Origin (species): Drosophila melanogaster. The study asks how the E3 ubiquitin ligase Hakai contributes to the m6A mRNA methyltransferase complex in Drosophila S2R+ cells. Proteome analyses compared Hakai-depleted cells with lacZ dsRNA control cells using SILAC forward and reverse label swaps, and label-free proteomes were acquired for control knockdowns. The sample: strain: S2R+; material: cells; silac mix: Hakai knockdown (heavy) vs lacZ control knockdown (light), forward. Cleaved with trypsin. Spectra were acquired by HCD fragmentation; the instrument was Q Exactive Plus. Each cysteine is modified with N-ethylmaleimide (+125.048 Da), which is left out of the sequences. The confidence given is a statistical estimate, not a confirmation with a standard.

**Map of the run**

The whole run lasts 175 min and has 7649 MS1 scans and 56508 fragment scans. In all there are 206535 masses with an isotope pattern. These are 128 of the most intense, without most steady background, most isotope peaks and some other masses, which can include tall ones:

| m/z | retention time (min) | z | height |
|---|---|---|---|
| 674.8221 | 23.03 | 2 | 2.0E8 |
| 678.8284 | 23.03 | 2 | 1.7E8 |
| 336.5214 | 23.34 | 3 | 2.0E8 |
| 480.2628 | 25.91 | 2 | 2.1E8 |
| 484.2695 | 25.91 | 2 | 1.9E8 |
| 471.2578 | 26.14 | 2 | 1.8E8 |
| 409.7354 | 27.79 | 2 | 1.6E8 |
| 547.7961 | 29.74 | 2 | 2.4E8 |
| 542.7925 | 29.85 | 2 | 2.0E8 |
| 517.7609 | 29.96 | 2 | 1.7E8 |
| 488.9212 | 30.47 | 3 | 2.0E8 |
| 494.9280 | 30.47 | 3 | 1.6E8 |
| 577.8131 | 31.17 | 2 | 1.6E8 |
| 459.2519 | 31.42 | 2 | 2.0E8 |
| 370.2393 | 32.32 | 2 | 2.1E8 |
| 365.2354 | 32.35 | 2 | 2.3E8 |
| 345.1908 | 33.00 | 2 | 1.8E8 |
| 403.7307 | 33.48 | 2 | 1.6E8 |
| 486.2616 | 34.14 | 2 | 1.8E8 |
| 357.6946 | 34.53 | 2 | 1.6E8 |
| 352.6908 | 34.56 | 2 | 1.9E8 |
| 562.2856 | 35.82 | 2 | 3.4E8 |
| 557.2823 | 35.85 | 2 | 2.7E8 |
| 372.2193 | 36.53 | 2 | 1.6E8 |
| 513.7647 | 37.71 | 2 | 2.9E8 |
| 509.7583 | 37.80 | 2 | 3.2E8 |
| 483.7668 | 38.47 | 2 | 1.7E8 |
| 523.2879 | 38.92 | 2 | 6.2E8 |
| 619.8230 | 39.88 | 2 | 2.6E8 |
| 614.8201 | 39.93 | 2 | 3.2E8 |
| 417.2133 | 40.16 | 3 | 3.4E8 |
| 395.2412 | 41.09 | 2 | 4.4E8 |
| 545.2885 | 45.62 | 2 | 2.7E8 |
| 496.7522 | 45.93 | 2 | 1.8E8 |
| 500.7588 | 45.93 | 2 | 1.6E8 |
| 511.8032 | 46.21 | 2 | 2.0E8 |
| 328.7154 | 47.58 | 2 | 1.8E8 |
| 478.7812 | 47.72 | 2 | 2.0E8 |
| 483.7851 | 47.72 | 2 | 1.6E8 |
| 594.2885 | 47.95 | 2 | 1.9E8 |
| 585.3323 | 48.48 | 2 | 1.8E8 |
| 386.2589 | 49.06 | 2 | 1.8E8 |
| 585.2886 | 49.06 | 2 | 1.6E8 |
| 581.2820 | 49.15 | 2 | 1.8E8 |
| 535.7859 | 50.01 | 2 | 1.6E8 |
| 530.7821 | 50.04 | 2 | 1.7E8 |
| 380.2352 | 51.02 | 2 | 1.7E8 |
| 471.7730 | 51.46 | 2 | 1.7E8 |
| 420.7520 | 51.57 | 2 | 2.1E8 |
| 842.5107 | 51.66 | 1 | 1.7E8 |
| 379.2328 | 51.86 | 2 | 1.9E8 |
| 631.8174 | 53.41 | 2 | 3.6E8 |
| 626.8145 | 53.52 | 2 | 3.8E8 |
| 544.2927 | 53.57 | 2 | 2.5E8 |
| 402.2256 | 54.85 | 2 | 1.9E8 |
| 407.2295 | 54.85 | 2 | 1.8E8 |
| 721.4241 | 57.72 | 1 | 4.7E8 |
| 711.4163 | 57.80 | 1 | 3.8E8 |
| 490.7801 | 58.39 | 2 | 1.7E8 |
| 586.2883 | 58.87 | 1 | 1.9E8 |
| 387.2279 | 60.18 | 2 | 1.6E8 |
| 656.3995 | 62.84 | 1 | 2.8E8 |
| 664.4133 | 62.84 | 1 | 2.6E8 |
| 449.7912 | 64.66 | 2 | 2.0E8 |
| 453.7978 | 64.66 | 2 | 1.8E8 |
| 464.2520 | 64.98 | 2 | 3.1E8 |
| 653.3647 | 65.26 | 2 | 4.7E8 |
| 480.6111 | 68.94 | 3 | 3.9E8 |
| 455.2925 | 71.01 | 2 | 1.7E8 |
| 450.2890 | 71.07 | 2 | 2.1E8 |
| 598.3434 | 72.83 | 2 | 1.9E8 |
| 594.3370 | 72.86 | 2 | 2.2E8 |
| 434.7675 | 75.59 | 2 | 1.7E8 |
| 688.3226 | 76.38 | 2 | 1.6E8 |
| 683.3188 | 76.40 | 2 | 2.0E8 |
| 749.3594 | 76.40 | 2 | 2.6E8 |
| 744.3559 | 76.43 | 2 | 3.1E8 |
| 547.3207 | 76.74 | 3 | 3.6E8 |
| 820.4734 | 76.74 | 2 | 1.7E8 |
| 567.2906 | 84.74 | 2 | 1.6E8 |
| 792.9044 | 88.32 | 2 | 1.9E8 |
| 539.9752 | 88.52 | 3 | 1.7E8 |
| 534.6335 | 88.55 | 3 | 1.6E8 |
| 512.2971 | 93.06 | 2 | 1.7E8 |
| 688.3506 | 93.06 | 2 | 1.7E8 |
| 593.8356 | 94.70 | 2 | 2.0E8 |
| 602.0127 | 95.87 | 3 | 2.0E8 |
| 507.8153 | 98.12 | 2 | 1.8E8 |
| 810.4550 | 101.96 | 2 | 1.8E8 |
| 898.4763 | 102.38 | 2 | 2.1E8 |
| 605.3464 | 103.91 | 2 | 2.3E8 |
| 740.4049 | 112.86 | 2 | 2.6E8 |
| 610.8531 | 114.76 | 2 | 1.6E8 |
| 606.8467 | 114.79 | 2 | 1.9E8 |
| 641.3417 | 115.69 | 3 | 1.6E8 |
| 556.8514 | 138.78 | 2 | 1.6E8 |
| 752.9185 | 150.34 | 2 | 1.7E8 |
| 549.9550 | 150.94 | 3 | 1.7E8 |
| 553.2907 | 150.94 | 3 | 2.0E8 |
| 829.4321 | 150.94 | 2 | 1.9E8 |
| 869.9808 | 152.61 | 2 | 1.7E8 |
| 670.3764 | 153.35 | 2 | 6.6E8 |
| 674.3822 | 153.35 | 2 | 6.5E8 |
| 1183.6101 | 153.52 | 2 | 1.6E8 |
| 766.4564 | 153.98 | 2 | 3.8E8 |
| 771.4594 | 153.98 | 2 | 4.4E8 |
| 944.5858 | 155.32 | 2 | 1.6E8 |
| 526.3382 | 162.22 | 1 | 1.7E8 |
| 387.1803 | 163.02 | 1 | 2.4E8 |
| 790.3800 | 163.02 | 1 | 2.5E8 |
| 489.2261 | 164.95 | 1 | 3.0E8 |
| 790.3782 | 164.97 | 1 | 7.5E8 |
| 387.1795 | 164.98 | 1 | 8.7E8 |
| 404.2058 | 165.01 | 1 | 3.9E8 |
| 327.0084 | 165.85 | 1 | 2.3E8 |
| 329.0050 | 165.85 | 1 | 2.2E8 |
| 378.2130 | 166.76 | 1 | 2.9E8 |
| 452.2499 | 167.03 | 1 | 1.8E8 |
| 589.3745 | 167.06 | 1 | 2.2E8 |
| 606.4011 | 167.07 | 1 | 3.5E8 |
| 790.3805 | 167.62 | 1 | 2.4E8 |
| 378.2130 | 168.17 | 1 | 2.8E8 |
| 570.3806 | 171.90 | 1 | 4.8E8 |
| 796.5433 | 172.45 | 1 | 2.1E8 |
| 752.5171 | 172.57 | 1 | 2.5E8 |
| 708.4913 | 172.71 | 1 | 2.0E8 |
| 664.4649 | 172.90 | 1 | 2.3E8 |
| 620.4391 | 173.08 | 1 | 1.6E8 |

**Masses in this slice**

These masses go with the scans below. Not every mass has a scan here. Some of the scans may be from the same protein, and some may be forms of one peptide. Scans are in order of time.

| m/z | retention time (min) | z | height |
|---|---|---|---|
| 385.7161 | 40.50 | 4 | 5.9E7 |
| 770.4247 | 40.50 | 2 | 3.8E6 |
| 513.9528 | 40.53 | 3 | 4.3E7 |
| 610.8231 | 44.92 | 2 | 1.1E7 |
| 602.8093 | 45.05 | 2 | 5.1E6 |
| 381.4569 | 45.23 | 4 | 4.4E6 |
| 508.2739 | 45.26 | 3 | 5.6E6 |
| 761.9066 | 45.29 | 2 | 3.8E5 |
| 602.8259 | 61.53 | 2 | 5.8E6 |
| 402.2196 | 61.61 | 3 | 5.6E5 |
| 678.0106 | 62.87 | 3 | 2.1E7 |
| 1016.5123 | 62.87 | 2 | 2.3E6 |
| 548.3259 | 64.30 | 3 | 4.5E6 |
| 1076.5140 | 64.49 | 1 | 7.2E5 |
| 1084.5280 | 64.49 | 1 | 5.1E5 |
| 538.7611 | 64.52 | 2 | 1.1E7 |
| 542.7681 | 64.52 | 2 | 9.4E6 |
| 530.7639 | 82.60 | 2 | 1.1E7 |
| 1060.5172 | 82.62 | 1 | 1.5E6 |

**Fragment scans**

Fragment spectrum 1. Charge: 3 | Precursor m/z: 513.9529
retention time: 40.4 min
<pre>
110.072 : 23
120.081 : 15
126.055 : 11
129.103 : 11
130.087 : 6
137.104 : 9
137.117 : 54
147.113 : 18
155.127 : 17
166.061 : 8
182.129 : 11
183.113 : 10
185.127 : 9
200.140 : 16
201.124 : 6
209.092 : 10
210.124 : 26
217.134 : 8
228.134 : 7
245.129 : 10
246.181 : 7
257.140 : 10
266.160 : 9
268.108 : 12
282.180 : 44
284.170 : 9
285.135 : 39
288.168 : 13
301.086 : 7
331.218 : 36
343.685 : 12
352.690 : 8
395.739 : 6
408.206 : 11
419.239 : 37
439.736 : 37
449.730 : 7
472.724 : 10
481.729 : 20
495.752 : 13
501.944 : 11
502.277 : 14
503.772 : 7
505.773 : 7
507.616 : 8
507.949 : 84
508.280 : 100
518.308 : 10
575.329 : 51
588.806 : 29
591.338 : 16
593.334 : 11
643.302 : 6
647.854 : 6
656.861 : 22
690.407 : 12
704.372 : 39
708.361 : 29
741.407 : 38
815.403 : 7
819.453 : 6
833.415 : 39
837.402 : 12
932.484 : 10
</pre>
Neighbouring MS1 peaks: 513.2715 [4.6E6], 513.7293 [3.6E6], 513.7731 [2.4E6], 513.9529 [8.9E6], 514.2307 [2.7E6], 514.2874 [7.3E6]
Fragment matches: 185.127 is y1 +R[Label:13C(6)15N(4)]; 282.180 is y2 +P; 419.239 is y3 +H; 210.124 is y3 2+; 518.308 is y4 +V; 575.329 is y5 +G; 288.168 is y5 2+; 704.372 is y6 +E; 352.690 is y6 2+; 833.415 is y7 +E; 932.484 is y8 +V; 588.806 is y10 2+ +PF; 656.861 is y11 2+ +K[Label:13C(6)15N(2)]; 228.134 is b2 +QV; 343.685 is y6-H2O 2+; 815.403 is y7-H2O; 408.206 is y7-H2O 2+; 647.854 is y11-H2O 2+; 591.338 is b5-NH3; 690.407 is b6-NH3; 819.453 is b7-NH3; 200.140 is a2; 507.949 is precursor-H2O 3+; 508.280 is precursor-NH3 3+; 217.134 is int PF-CO; 245.129 is int PF; 110.072 is immonium H; 120.081 is immonium F
Top hit: QVK[Label:13C(6)15N(2)]PFVEEGVHPR[Label:13C(6)15N(4)], probability 0.99
From: T-complex protein 1 subunit eta (CCT7, Q9VHL2)

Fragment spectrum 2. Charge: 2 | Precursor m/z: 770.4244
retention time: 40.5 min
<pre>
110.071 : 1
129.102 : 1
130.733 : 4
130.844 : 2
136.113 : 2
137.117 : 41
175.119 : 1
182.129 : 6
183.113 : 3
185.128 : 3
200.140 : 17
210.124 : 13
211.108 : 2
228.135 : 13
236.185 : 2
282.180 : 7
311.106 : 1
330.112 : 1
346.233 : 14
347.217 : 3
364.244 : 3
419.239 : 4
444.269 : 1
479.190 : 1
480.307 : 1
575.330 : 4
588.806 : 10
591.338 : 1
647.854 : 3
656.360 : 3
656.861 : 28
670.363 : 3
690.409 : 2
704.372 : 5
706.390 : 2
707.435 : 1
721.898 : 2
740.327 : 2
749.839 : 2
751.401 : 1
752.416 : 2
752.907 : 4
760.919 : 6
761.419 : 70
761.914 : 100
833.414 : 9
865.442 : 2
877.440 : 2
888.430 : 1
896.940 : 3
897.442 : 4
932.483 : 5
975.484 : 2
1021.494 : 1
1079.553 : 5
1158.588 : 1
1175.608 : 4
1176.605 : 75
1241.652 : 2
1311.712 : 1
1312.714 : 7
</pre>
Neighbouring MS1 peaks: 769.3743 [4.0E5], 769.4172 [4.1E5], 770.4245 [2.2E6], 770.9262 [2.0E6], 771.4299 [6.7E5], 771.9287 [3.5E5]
The same neutral mass as scan 1, at another charge and at about the same time. Recurring here: that scan's y2, y3, y5, y6, y7, y8, y10 2+ and y11 2+.
Fragment matches: 185.128 is y1 +R[Label:13C(6)15N(4)]; 282.180 is y2 +P; 419.239 is y3 +H; 575.330 is y5 +GV; 704.372 is y6 +E; 833.414 is y7 +E; 932.483 is y8 +V; 1079.553 is y9 +F; 1176.605 is y10 +P; 588.806 is y10 2+; 1312.714 is y11 +K[Label:13C(6)15N(2)]; 656.861 is y11 2+; 706.390 is y12 2+ +V; 228.135 is b2 +QV; 364.244 is b3 +K[Label:13C(6)15N(2)]; 707.435 is b6 +PFV; 1158.588 is y10-H2O; 647.854 is y11-H2O 2+; 210.124 is b2-H2O; 211.108 is b2-NH3; 346.233 is b3-H2O; 347.217 is b3-NH3; 444.269 is b4-NH3; 591.338 is b5-NH3; 690.409 is b6-NH3; 1241.652 is b11-NH3; 200.140 is a2; 761.419 is precursor-H2O 2+; 761.914 is precursor-NH3 2+; 236.185 is int VK[Label:13C(6)15N(2)]; 480.307 is int VK[Label:13C(6)15N(2)]PF; 110.071 is immonium H
Top hit: QVK[Label:13C(6)15N(2)]PFVEEGVHPR[Label:13C(6)15N(4)], probability 0.99
From: T-complex protein 1 subunit eta (CCT7, Q9VHL2)

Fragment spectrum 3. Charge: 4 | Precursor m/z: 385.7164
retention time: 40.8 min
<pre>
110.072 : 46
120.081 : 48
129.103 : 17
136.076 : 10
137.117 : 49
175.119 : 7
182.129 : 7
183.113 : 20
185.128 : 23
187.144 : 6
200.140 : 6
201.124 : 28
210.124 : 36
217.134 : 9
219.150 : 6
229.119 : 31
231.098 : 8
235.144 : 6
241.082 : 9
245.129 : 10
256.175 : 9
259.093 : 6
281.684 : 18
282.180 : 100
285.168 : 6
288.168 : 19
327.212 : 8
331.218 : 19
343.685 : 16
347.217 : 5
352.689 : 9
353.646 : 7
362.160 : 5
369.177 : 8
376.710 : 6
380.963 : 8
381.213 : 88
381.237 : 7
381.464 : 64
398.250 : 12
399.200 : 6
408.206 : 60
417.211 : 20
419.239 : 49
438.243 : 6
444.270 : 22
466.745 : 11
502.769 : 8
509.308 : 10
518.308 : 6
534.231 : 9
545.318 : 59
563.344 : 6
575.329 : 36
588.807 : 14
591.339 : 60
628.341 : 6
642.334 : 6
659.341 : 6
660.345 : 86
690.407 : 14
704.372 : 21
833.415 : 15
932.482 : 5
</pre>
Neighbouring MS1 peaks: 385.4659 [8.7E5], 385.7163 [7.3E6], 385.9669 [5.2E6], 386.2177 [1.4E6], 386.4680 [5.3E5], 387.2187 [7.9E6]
Same neutral mass as scan 1, at another charge and at about the same time. Shared peaks include scan 1's y4, y5, y5 2+, y6, y6 2+, y7, y8 and y10 2+.
Fragment matches: 185.128 is y1 +R[Label:13C(6)15N(4)]; 282.180 is y2 +P; 419.239 is y3 +H; 210.124 is y3 2+; 518.308 is y4 +V; 575.329 is y5 +G; 288.168 is y5 2+; 704.372 is y6 +E; 352.689 is y6 2+; 833.415 is y7 +E; 417.211 is y7 2+; 932.482 is y8 +V; 466.745 is y8 2+; 588.807 is y10 2+ +PF; 438.243 is y11 3+ +K[Label:13C(6)15N(2)]; 343.685 is y6-H2O 2+; 408.206 is y7-H2O 2+; 347.217 is b3-NH3; 444.270 is b4-NH3; 591.339 is b5-NH3; 690.407 is b6-NH3; 502.769 is b9-H2O 2+; 200.140 is a2; 381.213 is precursor-H2O 4+; 381.464 is precursor-NH3 4+; 201.124 is int VE-CO; 217.134 is int PF-CO; 229.119 is int VE; 231.098 is int EE-CO; 241.082 is int EE-H2O; 245.129 is int PF; 259.093 is int EE; 381.237 is int K[Label:13C(6)15N(2)]PF; 110.072 is immonium H; 120.081 is immonium F
Top hit: QVK[Label:13C(6)15N(2)]PFVEEGVHPR[Label:13C(6)15N(4)], probability 0.99
From: T-complex protein 1 subunit eta (CCT7, Q9VHL2)

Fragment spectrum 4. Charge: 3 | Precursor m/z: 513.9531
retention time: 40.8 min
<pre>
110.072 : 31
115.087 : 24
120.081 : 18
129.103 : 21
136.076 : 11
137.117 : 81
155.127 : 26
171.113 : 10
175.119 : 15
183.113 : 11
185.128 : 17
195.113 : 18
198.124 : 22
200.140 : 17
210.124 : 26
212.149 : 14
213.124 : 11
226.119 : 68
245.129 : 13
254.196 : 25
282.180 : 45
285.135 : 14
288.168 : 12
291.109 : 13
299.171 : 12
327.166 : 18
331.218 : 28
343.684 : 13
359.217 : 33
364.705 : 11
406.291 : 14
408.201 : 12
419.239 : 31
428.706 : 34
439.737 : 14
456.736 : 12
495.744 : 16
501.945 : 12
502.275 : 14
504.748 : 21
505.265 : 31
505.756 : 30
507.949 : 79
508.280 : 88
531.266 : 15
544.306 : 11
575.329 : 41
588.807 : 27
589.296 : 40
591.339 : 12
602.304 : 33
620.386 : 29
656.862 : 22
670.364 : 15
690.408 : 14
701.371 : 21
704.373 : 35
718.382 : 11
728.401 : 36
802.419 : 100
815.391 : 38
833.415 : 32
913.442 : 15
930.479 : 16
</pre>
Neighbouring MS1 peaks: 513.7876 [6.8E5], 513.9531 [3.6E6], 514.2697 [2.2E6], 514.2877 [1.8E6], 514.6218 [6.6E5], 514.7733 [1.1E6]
Same precursor as scan 1 and at about the same time. Recurring here: that scan's y3, y3 2+, y5, y5 2+, y6, y7, y10 2+ and y11 2+.
Fragment matches: 185.128 is y1 +R[Label:13C(6)15N(4)]; 282.180 is y2 +P; 419.239 is y3 +H; 210.124 is y3 2+; 575.329 is y5 +GV; 288.168 is y5 2+; 704.373 is y6 +E; 833.415 is y7 +E; 588.807 is y10 2+ +PFV; 656.862 is y11 2+ +K[Label:13C(6)15N(2)]; 343.684 is y6-H2O 2+; 591.339 is b5-NH3; 690.408 is b6-NH3; 200.140 is a2; 507.949 is precursor-H2O 3+; 508.280 is precursor-NH3 3+; 110.072 is immonium H; 120.081 is immonium F
Top hit: QVK[Label:13C(6)15N(2)]PFVEEGVHPR[Label:13C(6)15N(4)], probability 0.99
From: T-complex protein 1 subunit eta (CCT7, Q9VHL2)

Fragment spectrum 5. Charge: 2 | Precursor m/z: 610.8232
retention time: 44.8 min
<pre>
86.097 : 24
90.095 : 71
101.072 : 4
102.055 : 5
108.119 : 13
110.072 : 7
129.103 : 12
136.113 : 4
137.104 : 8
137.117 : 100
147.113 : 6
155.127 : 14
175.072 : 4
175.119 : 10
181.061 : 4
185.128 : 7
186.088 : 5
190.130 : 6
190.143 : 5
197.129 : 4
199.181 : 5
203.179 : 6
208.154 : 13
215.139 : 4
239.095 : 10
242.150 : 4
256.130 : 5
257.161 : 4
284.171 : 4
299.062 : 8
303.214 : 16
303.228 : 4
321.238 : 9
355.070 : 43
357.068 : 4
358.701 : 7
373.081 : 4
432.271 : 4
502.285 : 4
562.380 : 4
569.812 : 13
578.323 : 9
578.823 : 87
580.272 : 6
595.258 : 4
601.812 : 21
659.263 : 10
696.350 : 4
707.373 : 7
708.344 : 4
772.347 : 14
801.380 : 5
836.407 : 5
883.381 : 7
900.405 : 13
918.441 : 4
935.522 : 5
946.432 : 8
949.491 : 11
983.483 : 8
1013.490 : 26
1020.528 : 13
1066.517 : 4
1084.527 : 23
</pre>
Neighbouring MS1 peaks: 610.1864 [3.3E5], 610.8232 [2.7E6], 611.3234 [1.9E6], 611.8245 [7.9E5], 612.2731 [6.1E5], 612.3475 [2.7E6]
Fragment matches: 155.127 is y1 +K[Label:13C(6)15N(2)]; 284.171 is y2 +E; 659.263 is y4 +CM[Oxidation]; 772.347 is y5 +L; 900.405 is y6 +Q; 1013.490 is y7 +L; 1084.527 is y8 +A; 208.154 is b2 +K[Label:13C(6)15N(2)]A; 321.238 is b3 +L; 562.380 is b5 +QL; 1066.517 is b8 +CM[Oxidation]E; 137.117 is y1-H2O; 708.344 is y5-CH4SO; 836.407 is y6-CH4SO; 883.381 is y6-NH3; 949.491 is y7-CH4SO; 1020.528 is y8-CH4SO; 190.143 is b2-H2O; 303.228 is b3-H2O; 432.271 is b4-NH3; 578.823 is precursor-CH4SO 2+; 601.812 is precursor-H2O 2+; 86.097 is immonium L/I; 101.072 is immonium Q; 102.055 is immonium E
Top hit: K[Label:13C(6)15N(2)]ALQLCM[Oxidation]EK[Label:13C(6)15N(2)], probability 0.99
From: T-complex protein 1 subunit eta (CCT7, Q9VHL2)

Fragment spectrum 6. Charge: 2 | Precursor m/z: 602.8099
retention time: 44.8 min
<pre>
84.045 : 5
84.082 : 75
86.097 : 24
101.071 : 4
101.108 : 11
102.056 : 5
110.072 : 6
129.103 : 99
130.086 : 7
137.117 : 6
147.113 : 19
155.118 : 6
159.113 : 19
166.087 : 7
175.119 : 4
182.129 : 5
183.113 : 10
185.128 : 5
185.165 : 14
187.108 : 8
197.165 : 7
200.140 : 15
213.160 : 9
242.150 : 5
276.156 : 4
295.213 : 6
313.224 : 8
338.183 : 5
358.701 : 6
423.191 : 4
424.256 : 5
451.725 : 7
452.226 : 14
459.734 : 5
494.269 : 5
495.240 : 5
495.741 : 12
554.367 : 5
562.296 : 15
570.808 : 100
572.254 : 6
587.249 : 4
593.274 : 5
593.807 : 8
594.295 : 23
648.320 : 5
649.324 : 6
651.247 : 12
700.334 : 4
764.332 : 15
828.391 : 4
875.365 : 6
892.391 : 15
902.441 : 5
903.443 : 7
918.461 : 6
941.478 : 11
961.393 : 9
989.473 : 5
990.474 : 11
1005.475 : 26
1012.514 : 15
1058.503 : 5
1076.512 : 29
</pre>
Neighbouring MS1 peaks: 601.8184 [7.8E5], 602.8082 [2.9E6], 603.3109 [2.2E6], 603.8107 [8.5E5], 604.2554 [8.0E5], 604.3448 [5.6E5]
Fragment matches: 147.113 is y1 +K; 276.156 is y2 +E; 423.191 is y3 +M[Oxidation]; 651.247 is y4 +C; 764.332 is y5 +L; 892.391 is y6 +Q; 1005.475 is y7 +L; 1076.512 is y8 +A; 200.140 is b2 +KA; 313.224 is b3 +L; 554.367 is b5 +QL; 1058.503 is b8 +CM[Oxidation]E; 129.103 is y1-H2O; 130.086 is y1-NH3; 587.249 is y4-CH4SO; 700.334 is y5-CH4SO; 828.391 is y6-CH4SO; 875.365 is y6-NH3; 941.478 is y7-CH4SO; 1012.514 is y8-CH4SO; 182.129 is b2-H2O; 183.113 is b2-NH3; 295.213 is b3-H2O; 424.256 is b4-NH3; 101.108 is a1; 570.808 is precursor-CH4SO 2+; 593.807 is precursor-H2O 2+; 594.295 is precursor-NH3 2+; 84.045 is immonium E-H2O; 84.082 is immonium K-NH3; 86.097 is immonium L/I; 101.071 is immonium Q; 102.056 is immonium E
Top hit: KALQLCM[Oxidation]EK, probability 0.99
From: T-complex protein 1 subunit eta (CCT7, Q9VHL2)

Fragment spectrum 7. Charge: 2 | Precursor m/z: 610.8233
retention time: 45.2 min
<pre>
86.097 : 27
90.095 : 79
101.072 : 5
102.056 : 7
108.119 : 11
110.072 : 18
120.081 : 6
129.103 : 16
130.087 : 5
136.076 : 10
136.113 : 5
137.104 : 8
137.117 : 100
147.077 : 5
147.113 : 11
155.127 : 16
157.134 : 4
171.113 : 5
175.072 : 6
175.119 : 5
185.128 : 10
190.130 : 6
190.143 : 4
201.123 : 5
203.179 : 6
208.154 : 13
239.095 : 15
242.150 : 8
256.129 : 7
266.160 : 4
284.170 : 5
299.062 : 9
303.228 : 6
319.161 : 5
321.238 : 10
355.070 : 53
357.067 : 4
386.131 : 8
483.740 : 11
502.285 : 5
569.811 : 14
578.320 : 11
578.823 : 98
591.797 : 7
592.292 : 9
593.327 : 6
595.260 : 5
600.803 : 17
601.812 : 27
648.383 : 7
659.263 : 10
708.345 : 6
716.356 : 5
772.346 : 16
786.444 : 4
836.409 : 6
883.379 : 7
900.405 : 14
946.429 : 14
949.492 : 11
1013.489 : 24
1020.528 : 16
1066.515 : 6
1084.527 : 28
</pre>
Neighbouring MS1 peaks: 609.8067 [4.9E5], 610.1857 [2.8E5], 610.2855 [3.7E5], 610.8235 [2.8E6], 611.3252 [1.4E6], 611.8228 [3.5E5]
The same precursor as scan 5 and at about the same time. Recurring here: that scan's b8, y1, y2, y4, y5, y6, y7 and y8.
Fragment matches: 155.127 is y1 +K[Label:13C(6)15N(2)]; 284.170 is y2 +E; 659.263 is y4 +CM[Oxidation]; 772.346 is y5 +L; 900.405 is y6 +Q; 1013.489 is y7 +L; 1084.527 is y8 +A; 208.154 is b2 +K[Label:13C(6)15N(2)]A; 321.238 is b3 +L; 1066.515 is b8; 137.117 is y1-H2O; 266.160 is y2-H2O; 595.260 is y4-CH4SO; 708.345 is y5-CH4SO; 836.409 is y6-CH4SO; 883.379 is y6-NH3; 949.492 is y7-CH4SO; 1020.528 is y8-CH4SO; 190.143 is b2-H2O; 303.228 is b3-H2O; 578.823 is precursor-CH4SO 2+; 601.812 is precursor-H2O 2+; 86.097 is immonium L/I; 101.072 is immonium Q; 102.056 is immonium E
Top hit: K[Label:13C(6)15N(2)]ALQLCM[Oxidation]EK[Label:13C(6)15N(2)], probability 0.99
From: T-complex protein 1 subunit eta (CCT7, Q9VHL2)

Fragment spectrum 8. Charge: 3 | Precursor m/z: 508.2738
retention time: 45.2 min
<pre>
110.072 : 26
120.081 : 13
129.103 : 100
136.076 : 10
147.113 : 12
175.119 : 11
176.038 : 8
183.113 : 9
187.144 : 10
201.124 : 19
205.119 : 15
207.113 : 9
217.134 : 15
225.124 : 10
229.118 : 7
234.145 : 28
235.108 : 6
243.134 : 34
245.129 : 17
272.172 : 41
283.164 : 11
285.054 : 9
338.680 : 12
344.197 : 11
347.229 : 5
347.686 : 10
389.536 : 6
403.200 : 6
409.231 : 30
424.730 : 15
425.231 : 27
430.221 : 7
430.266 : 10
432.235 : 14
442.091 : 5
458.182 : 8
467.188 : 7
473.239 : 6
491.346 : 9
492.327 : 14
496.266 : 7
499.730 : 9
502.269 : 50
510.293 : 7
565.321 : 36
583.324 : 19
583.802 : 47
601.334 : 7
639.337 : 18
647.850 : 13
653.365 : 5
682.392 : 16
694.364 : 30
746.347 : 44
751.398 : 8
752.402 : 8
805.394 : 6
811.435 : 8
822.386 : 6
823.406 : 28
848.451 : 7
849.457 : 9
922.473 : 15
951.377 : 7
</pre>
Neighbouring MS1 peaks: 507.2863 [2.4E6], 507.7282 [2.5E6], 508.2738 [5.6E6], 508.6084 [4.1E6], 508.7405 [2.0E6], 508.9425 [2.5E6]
Fragment matches: 175.119 is y1 +R; 272.172 is y2 +P; 409.231 is y3 +H; 205.119 is y3 2+; 565.321 is y5 +GV; 283.164 is y5 2+; 694.364 is y6 +E; 347.686 is y6 2+; 823.406 is y7 +E; 922.473 is y8 +V; 583.802 is y10 2+ +PF; 389.536 is y10 3+; 647.850 is y11 2+ +K; 432.235 is y11 3+; 229.118 is b2 +Q[Deamidated]V; 601.334 is b5 +KPF; 338.680 is y6-H2O 2+; 805.394 is y7-H2O; 403.200 is y7-H2O 2+; 639.337 is y11-NH3 2+; 583.324 is b5-H2O; 682.392 is b6-H2O; 811.435 is b7-H2O; 201.124 is a2; 502.269 is precursor-H2O 3+; 217.134 is int PF-CO; 245.129 is int PF; 344.197 is int PFV; 473.239 is int PFVE; 110.072 is immonium H; 120.081 is immonium F
Top hit: Q[Deamidated]VKPFVEEGVHPR, probability 0.99
From: T-complex protein 1 subunit eta (CCT7, Q9VHL2)

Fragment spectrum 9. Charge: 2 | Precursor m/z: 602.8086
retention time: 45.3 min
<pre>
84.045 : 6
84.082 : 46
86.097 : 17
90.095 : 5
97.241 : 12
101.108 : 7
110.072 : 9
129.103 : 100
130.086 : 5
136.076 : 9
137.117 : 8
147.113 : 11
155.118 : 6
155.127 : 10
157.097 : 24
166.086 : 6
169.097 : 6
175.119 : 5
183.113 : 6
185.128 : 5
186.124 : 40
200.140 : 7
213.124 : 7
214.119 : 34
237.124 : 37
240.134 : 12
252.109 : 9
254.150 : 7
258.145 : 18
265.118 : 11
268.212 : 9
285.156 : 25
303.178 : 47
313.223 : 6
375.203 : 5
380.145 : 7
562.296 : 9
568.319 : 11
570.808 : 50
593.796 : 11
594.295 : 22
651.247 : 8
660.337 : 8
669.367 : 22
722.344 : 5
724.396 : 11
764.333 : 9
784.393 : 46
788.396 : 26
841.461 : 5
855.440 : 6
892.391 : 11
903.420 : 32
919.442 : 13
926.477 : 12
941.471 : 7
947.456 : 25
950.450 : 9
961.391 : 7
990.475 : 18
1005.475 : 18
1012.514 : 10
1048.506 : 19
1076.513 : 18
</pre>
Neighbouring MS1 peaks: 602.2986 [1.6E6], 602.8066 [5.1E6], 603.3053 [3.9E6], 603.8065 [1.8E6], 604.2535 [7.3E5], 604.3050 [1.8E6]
The same precursor as scan 6 and at about the same time. The peaks in common include that scan's b2, b3, y1, y4, y5, y6, y7 and y8.
Fragment matches: 147.113 is y1 +K; 651.247 is y4 +CM[Oxidation]E; 764.333 is y5 +L; 892.391 is y6 +Q; 1005.475 is y7 +L; 1076.513 is y8 +A; 200.140 is b2 +KA; 313.223 is b3 +L; 129.103 is y1-H2O; 130.086 is y1-NH3; 258.145 is y2-H2O; 941.471 is y7-CH4SO; 1012.514 is y8-CH4SO; 183.113 is b2-NH3; 101.108 is a1; 570.808 is precursor-CH4SO 2+; 593.796 is precursor-H2O 2+; 594.295 is precursor-NH3 2+; 84.045 is immonium E-H2O; 84.082 is immonium K-NH3; 86.097 is immonium L/I
Top hit: KALQLCM[Oxidation]EK, probability 0.99
From: T-complex protein 1 subunit eta (CCT7, Q9VHL2)

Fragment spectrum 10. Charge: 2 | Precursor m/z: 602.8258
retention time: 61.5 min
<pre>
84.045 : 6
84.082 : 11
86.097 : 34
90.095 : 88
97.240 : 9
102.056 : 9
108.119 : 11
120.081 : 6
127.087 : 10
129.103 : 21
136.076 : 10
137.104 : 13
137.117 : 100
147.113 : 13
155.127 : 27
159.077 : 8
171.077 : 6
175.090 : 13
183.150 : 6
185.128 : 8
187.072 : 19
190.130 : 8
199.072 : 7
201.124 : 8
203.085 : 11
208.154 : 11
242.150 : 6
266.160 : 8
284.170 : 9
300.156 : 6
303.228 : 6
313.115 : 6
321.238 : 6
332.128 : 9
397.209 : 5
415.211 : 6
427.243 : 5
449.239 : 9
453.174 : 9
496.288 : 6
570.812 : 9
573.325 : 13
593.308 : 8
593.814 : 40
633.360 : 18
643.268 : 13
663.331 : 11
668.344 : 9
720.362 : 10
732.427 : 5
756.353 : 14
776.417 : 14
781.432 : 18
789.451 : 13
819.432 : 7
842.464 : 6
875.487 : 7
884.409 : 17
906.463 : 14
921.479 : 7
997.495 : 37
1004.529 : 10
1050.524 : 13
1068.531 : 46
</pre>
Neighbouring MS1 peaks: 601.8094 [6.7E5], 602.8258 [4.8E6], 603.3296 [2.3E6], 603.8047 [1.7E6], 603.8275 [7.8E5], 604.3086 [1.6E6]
Relative to scan 5, the neutral mass is about 15.99 Da lighter. Recurring here: scan 5's b2, b3, y1 and y2. Shifted by that mass: scan 5's b8 to 1050.524, y4 to 643.268, y5 to 756.353, y6 to 884.409, y7 to 997.495.
Fragment matches: 155.127 is y1 +K[Label:13C(6)15N(2)]; 284.170 is y2 +E; 415.211 is y3 +M; 643.268 is y4 +C; 756.353 is y5 +L; 884.409 is y6 +Q; 997.495 is y7 +L; 1068.531 is y8 +A; 208.154 is b2 +K[Label:13C(6)15N(2)]A; 321.238 is b3 +L; 921.479 is b7; 1050.524 is b8 +E; 137.117 is y1-H2O; 266.160 is y2-H2O; 303.228 is b3-H2O; 593.814 is precursor-H2O 2+; 84.045 is immonium E-H2O; 86.097 is immonium L/I; 102.056 is immonium E
Top hit: K[Label:13C(6)15N(2)]ALQLCMEK[Label:13C(6)15N(2)], probability 0.99
From: T-complex protein 1 subunit eta (CCT7, Q9VHL2)

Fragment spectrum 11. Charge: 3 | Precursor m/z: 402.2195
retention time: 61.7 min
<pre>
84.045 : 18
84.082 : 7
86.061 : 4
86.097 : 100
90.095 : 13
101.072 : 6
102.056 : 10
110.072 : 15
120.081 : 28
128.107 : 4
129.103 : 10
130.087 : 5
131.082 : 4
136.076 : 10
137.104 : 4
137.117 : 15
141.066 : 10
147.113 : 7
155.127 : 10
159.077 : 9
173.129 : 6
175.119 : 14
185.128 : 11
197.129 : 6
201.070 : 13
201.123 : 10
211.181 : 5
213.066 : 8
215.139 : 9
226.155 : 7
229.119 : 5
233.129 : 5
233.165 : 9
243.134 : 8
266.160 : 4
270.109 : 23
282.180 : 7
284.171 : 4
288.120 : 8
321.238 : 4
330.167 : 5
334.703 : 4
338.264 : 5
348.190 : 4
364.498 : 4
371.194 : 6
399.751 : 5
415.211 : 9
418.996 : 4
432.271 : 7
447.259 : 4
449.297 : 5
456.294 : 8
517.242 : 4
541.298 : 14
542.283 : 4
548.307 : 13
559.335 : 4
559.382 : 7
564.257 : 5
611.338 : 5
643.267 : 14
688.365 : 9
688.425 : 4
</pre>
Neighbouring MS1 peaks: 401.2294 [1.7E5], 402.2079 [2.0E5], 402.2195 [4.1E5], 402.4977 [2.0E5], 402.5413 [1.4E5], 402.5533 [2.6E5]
The same neutral mass as scan 10, in a different charge state and at about the same time. The peaks in common include that scan's b3, y1, y2, y3 and y4.
Fragment matches: 155.127 is y1 +K[Label:13C(6)15N(2)]; 284.171 is y2 +E; 415.211 is y3 +M; 643.267 is y4 +C; 321.238 is b3 +K[Label:13C(6)15N(2)]AL; 449.297 is b4 +Q; 137.117 is y1-H2O; 266.160 is y2-H2O; 432.271 is b4-NH3; 84.045 is immonium E-H2O; 86.097 is immonium L/I; 101.072 is immonium Q; 102.056 is immonium E
Top hit: K[Label:13C(6)15N(2)]ALQLCMEK[Label:13C(6)15N(2)], probability 0.85
From: T-complex protein 1 subunit eta (CCT7, Q9VHL2)

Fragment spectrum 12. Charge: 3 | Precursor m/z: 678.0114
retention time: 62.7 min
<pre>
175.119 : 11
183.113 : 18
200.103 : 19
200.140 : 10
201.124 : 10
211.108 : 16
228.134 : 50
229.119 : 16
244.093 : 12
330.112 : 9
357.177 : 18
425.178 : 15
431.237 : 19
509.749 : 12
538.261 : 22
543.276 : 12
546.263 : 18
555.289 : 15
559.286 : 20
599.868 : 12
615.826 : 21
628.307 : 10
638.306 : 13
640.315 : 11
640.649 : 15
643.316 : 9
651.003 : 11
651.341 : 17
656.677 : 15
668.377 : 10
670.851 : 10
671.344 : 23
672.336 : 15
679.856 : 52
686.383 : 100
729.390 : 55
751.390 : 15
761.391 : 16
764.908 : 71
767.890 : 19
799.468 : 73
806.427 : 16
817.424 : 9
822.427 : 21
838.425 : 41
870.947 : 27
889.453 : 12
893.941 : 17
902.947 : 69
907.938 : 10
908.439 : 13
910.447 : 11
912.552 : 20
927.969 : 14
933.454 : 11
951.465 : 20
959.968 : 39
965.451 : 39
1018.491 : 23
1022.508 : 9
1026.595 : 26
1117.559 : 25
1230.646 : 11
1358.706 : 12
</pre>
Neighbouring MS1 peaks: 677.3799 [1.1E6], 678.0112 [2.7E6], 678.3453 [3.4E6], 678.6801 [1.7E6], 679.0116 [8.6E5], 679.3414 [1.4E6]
Fragment matches: 175.119 is y1 +R; 431.237 is y3 +QQ; 546.263 is y4 +D; 761.391 is y6 +SK; 889.453 is y7 +Q; 1018.491 is y8 +E; 509.749 is y8 2+; 1117.559 is y9 +V; 559.286 is y9 2+; 1230.646 is y10 +I; 615.826 is y10 2+; 1358.706 is y11 +Q; 679.856 is y11 2+; 729.390 is y12 2+ +V; 764.908 is y13 2+ +A; 838.425 is y14 2+ +M[Oxidation]; 902.947 is y15 2+ +E; 959.968 is y16 2+ +N; 640.315 is y16 3+; 228.134 is b2 +IN; 357.177 is b3 +E; 670.851 is y11-H2O 2+; 671.344 is y11-NH3 2+; 806.427 is y14-CH4SO 2+; 870.947 is y15-CH4SO 2+; 893.941 is y15-H2O 2+; 927.969 is y16-CH4SO 2+; 211.108 is b2-NH3; 200.140 is a2; 656.677 is precursor-CH4SO 3+; 672.336 is precursor-NH3 3+; 201.124 is int VE-CO; 229.119 is int VE; 244.093 is int NE; 640.649 is y16 3+ 13C
Top hit: INEM[Oxidation]AVQIVEQSKDQQR, probability 0.99
From: T-complex protein 1 subunit eta (CCT7, Q9VHL2)

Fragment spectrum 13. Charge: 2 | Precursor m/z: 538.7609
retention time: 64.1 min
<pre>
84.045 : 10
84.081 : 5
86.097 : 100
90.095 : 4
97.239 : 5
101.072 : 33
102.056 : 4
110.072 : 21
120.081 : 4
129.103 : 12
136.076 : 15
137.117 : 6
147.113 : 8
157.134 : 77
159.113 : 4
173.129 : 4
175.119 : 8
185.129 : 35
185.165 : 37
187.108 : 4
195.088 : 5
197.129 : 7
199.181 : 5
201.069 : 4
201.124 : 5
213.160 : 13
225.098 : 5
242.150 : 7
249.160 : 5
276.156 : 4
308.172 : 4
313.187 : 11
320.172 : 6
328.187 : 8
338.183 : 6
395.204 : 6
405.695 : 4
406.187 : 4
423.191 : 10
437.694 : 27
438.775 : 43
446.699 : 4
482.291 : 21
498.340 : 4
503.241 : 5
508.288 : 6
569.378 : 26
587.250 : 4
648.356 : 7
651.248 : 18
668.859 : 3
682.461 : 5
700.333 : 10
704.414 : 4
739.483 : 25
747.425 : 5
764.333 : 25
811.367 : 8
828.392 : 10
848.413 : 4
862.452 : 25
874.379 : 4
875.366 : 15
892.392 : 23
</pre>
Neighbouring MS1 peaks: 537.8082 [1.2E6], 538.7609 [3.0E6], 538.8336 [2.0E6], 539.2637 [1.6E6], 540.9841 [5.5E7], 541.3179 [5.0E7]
Against scan 9, this peptide measures about 128.10 Da lighter. The peaks in common include that scan's y1, y4, y5 and y6. Shifted by that mass: that scan's b3 to 185.129 (b2 here).
Fragment matches: 147.113 is y1 +K; 276.156 is y2 +E; 423.191 is y3 +M[Oxidation]; 651.248 is y4 +C; 764.333 is y5 +L; 892.392 is y6 +Q; 446.699 is y6 2+; 503.241 is y7 2+ +L; 185.129 is b2 +AL; 313.187 is b3 +Q; 129.103 is y1-H2O; 587.250 is y4-CH4SO; 700.333 is y5-CH4SO; 828.392 is y6-CH4SO; 874.379 is y6-H2O; 875.366 is y6-NH3; 437.694 is y6-H2O 2+; 157.134 is a2; 242.150 is int LQ; 84.045 is immonium E-H2O; 84.081 is immonium K-NH3; 86.097 is immonium L/I; 101.072 is immonium Q; 102.056 is immonium E
Top hit: ALQLCM[Oxidation]EK, probability 0.99
From: T-complex protein 1 subunit eta (CCT7, Q9VHL2)

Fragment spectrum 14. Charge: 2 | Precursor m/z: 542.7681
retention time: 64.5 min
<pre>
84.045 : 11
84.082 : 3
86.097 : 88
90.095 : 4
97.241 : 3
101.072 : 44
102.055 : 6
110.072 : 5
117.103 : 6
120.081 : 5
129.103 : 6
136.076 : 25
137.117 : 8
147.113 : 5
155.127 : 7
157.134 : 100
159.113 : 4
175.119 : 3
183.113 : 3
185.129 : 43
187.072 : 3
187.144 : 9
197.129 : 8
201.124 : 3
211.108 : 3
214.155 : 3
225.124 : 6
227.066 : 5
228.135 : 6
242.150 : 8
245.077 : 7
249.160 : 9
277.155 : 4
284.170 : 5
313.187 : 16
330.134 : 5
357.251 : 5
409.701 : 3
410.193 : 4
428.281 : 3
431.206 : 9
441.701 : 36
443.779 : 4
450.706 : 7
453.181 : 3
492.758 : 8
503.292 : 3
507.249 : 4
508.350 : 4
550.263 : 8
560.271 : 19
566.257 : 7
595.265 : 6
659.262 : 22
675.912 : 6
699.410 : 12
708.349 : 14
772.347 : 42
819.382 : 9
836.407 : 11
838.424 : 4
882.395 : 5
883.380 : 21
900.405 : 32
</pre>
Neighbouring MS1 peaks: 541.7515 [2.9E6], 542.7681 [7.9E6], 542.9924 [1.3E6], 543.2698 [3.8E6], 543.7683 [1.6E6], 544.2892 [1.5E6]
Compared with scan 13, the neutral mass is about 8.01 Da heavier. Shared peaks include scan 13's b2 and b3. Shifted by that mass: that scan's y1 to 155.127, y2 to 284.170, y3 to 431.206, y4 to 659.262, y5 to 772.347.
Fragment matches: 155.127 is y1 +K[Label:13C(6)15N(2)]; 284.170 is y2 +E; 431.206 is y3 +M[Oxidation]; 659.262 is y4 +C; 330.134 is y4 2+; 772.347 is y5 +L; 900.405 is y6 +Q; 450.706 is y6 2+; 507.249 is y7 2+ +L; 185.129 is b2 +AL; 313.187 is b3 +Q; 137.117 is y1-H2O; 595.265 is y4-CH4SO; 708.349 is y5-CH4SO; 836.407 is y6-CH4SO; 882.395 is y6-H2O; 883.380 is y6-NH3; 441.701 is y6-H2O 2+; 157.134 is a2; 214.155 is int LQ-CO; 242.150 is int LQ; 84.045 is immonium E-H2O; 86.097 is immonium L/I; 101.072 is immonium Q; 102.055 is immonium E
Top hit: ALQLCM[Oxidation]EK[Label:13C(6)15N(2)], probability 0.99
From: T-complex protein 1 subunit eta (CCT7, Q9VHL2)

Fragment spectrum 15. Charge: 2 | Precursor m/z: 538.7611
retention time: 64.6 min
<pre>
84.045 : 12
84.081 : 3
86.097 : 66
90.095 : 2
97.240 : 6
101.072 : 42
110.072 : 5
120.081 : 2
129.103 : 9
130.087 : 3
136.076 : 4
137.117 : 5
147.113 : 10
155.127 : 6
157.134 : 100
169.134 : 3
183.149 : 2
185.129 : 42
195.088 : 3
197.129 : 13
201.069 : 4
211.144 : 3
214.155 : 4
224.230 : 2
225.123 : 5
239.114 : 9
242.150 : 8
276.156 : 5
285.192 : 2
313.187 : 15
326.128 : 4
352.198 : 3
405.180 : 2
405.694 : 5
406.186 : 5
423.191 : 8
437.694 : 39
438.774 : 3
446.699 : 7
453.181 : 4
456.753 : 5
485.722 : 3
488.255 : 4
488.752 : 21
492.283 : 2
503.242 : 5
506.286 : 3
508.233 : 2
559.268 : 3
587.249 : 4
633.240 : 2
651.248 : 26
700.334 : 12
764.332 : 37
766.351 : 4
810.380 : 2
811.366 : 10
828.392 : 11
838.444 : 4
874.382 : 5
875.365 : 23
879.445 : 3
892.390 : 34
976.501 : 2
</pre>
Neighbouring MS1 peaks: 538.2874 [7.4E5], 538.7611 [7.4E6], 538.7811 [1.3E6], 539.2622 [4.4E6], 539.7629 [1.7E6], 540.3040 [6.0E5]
The same precursor as scan 13 and at about the same time. Shared peaks include that scan's y1, y2, y3, y4, y5, y6, y6 2+ and y7 2+.
Fragment matches: 147.113 is y1 +K; 276.156 is y2 +E; 423.191 is y3 +M[Oxidation]; 651.248 is y4 +C; 326.128 is y4 2+; 764.332 is y5 +L; 892.390 is y6 +Q; 446.699 is y6 2+; 503.242 is y7 2+ +L; 185.129 is b2 +AL; 313.187 is b3 +Q; 129.103 is y1-H2O; 130.087 is y1-NH3; 405.180 is y3-H2O; 587.249 is y4-CH4SO; 633.240 is y4-H2O; 700.334 is y5-CH4SO; 828.392 is y6-CH4SO; 874.382 is y6-H2O; 875.365 is y6-NH3; 437.694 is y6-H2O 2+; 157.134 is a2; 285.192 is a3; 214.155 is int LQ-CO; 242.150 is int LQ; 84.045 is immonium E-H2O; 84.081 is immonium K-NH3; 86.097 is immonium L/I; 101.072 is immonium Q
Top hit: ALQLCM[Oxidation]EK, probability 0.99
From: T-complex protein 1 subunit eta (CCT7, Q9VHL2)

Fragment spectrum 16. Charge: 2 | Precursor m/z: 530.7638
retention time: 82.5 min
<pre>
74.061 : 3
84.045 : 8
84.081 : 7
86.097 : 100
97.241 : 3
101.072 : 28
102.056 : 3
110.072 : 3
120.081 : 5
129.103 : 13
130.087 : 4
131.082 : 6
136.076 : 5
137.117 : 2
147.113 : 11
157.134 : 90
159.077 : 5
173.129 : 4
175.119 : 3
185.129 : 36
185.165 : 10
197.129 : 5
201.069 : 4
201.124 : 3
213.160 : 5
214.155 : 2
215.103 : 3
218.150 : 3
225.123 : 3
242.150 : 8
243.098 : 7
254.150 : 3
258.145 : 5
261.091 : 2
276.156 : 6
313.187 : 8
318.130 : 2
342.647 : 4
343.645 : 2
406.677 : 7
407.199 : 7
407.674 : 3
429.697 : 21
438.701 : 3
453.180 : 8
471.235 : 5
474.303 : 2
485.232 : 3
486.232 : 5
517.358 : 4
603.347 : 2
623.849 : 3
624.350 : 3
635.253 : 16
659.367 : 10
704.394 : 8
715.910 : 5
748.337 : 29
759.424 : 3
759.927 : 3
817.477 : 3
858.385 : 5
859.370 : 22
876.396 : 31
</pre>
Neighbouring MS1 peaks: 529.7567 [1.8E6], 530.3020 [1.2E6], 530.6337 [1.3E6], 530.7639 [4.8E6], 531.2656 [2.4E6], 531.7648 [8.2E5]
Against scan 13, this peptide measures about 15.99 Da lighter. Shared peaks include that scan's b2, b3, y1 and y2. Shifted by that mass, divided by the ion's charge: that scan's y3 to 407.199, y4 to 635.253, y5 to 748.337, y6 to 876.396, y6 2+ to 438.701.
Fragment matches: 147.113 is y1 +K; 276.156 is y2 +E; 407.199 is y3 +M; 635.253 is y4 +C; 318.130 is y4 2+; 748.337 is y5 +L; 876.396 is y6 +Q; 438.701 is y6 2+; 185.129 is b2 +AL; 313.187 is b3 +Q; 129.103 is y1-H2O; 130.087 is y1-NH3; 258.145 is y2-H2O; 858.385 is y6-H2O; 859.370 is y6-NH3; 429.697 is y6-H2O 2+; 157.134 is a2; 214.155 is int LQ-CO; 242.150 is int LQ; 261.091 is int ME; 84.045 is immonium E-H2O; 84.081 is immonium K-NH3; 86.097 is immonium L/I; 101.072 is immonium Q; 102.056 is immonium E
Top hit: ALQLCMEK, probability 0.99
From: T-complex protein 1 subunit eta (CCT7, Q9VHL2)

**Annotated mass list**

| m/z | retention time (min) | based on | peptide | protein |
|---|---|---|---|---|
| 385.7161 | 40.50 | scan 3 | QVK[Label:13C(6)15N(2)]PFVEEGVHPR[Label:13C(6)15N(4)] | CCT7 |
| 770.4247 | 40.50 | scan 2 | QVK[Label:13C(6)15N(2)]PFVEEGVHPR[Label:13C(6)15N(4)] | CCT7 |
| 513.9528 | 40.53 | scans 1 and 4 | QVK[Label:13C(6)15N(2)]PFVEEGVHPR[Label:13C(6)15N(4)] | CCT7 |
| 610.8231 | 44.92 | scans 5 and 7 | K[Label:13C(6)15N(2)]ALQLCM[Oxidation]EK[Label:13C(6)15N(2)] | CCT7 |
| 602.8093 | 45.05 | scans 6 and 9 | KALQLCM[Oxidation]EK | CCT7 |
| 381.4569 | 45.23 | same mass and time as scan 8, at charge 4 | Q[Deamidated]VKPFVEEGVHPR | CCT7 |
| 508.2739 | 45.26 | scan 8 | Q[Deamidated]VKPFVEEGVHPR | CCT7 |
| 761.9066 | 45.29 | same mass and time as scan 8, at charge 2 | Q[Deamidated]VKPFVEEGVHPR | CCT7 |
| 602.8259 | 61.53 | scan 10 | K[Label:13C(6)15N(2)]ALQLCMEK[Label:13C(6)15N(2)] | CCT7 |
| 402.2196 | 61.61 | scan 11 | K[Label:13C(6)15N(2)]ALQLCMEK[Label:13C(6)15N(2)] | CCT7 |
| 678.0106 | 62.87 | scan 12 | INEM[Oxidation]AVQIVEQSKDQQR | CCT7 |
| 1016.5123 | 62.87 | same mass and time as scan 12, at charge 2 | INEM[Oxidation]AVQIVEQSKDQQR | CCT7 |
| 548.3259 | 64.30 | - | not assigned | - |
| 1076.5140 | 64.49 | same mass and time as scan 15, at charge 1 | ALQLCM[Oxidation]EK | CCT7 |
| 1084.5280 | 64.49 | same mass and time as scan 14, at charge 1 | ALQLCM[Oxidation]EK[Label:13C(6)15N(2)] | CCT7 |
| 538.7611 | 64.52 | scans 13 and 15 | ALQLCM[Oxidation]EK | CCT7 |
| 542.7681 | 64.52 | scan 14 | ALQLCM[Oxidation]EK[Label:13C(6)15N(2)] | CCT7 |
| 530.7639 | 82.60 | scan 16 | ALQLCMEK | CCT7 |
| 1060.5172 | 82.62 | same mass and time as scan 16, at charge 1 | ALQLCMEK | CCT7 |

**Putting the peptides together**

- Scans 1, 2, 3, 4, 5, 6, 7, 8, 9, 10, 11, 12, 13, 14, 15 and 16: 4 peptides of T-complex protein 1 subunit eta (CCT7, Q9VHL2). These scans cover residues 106-118 and 126-151 of its 544 residues.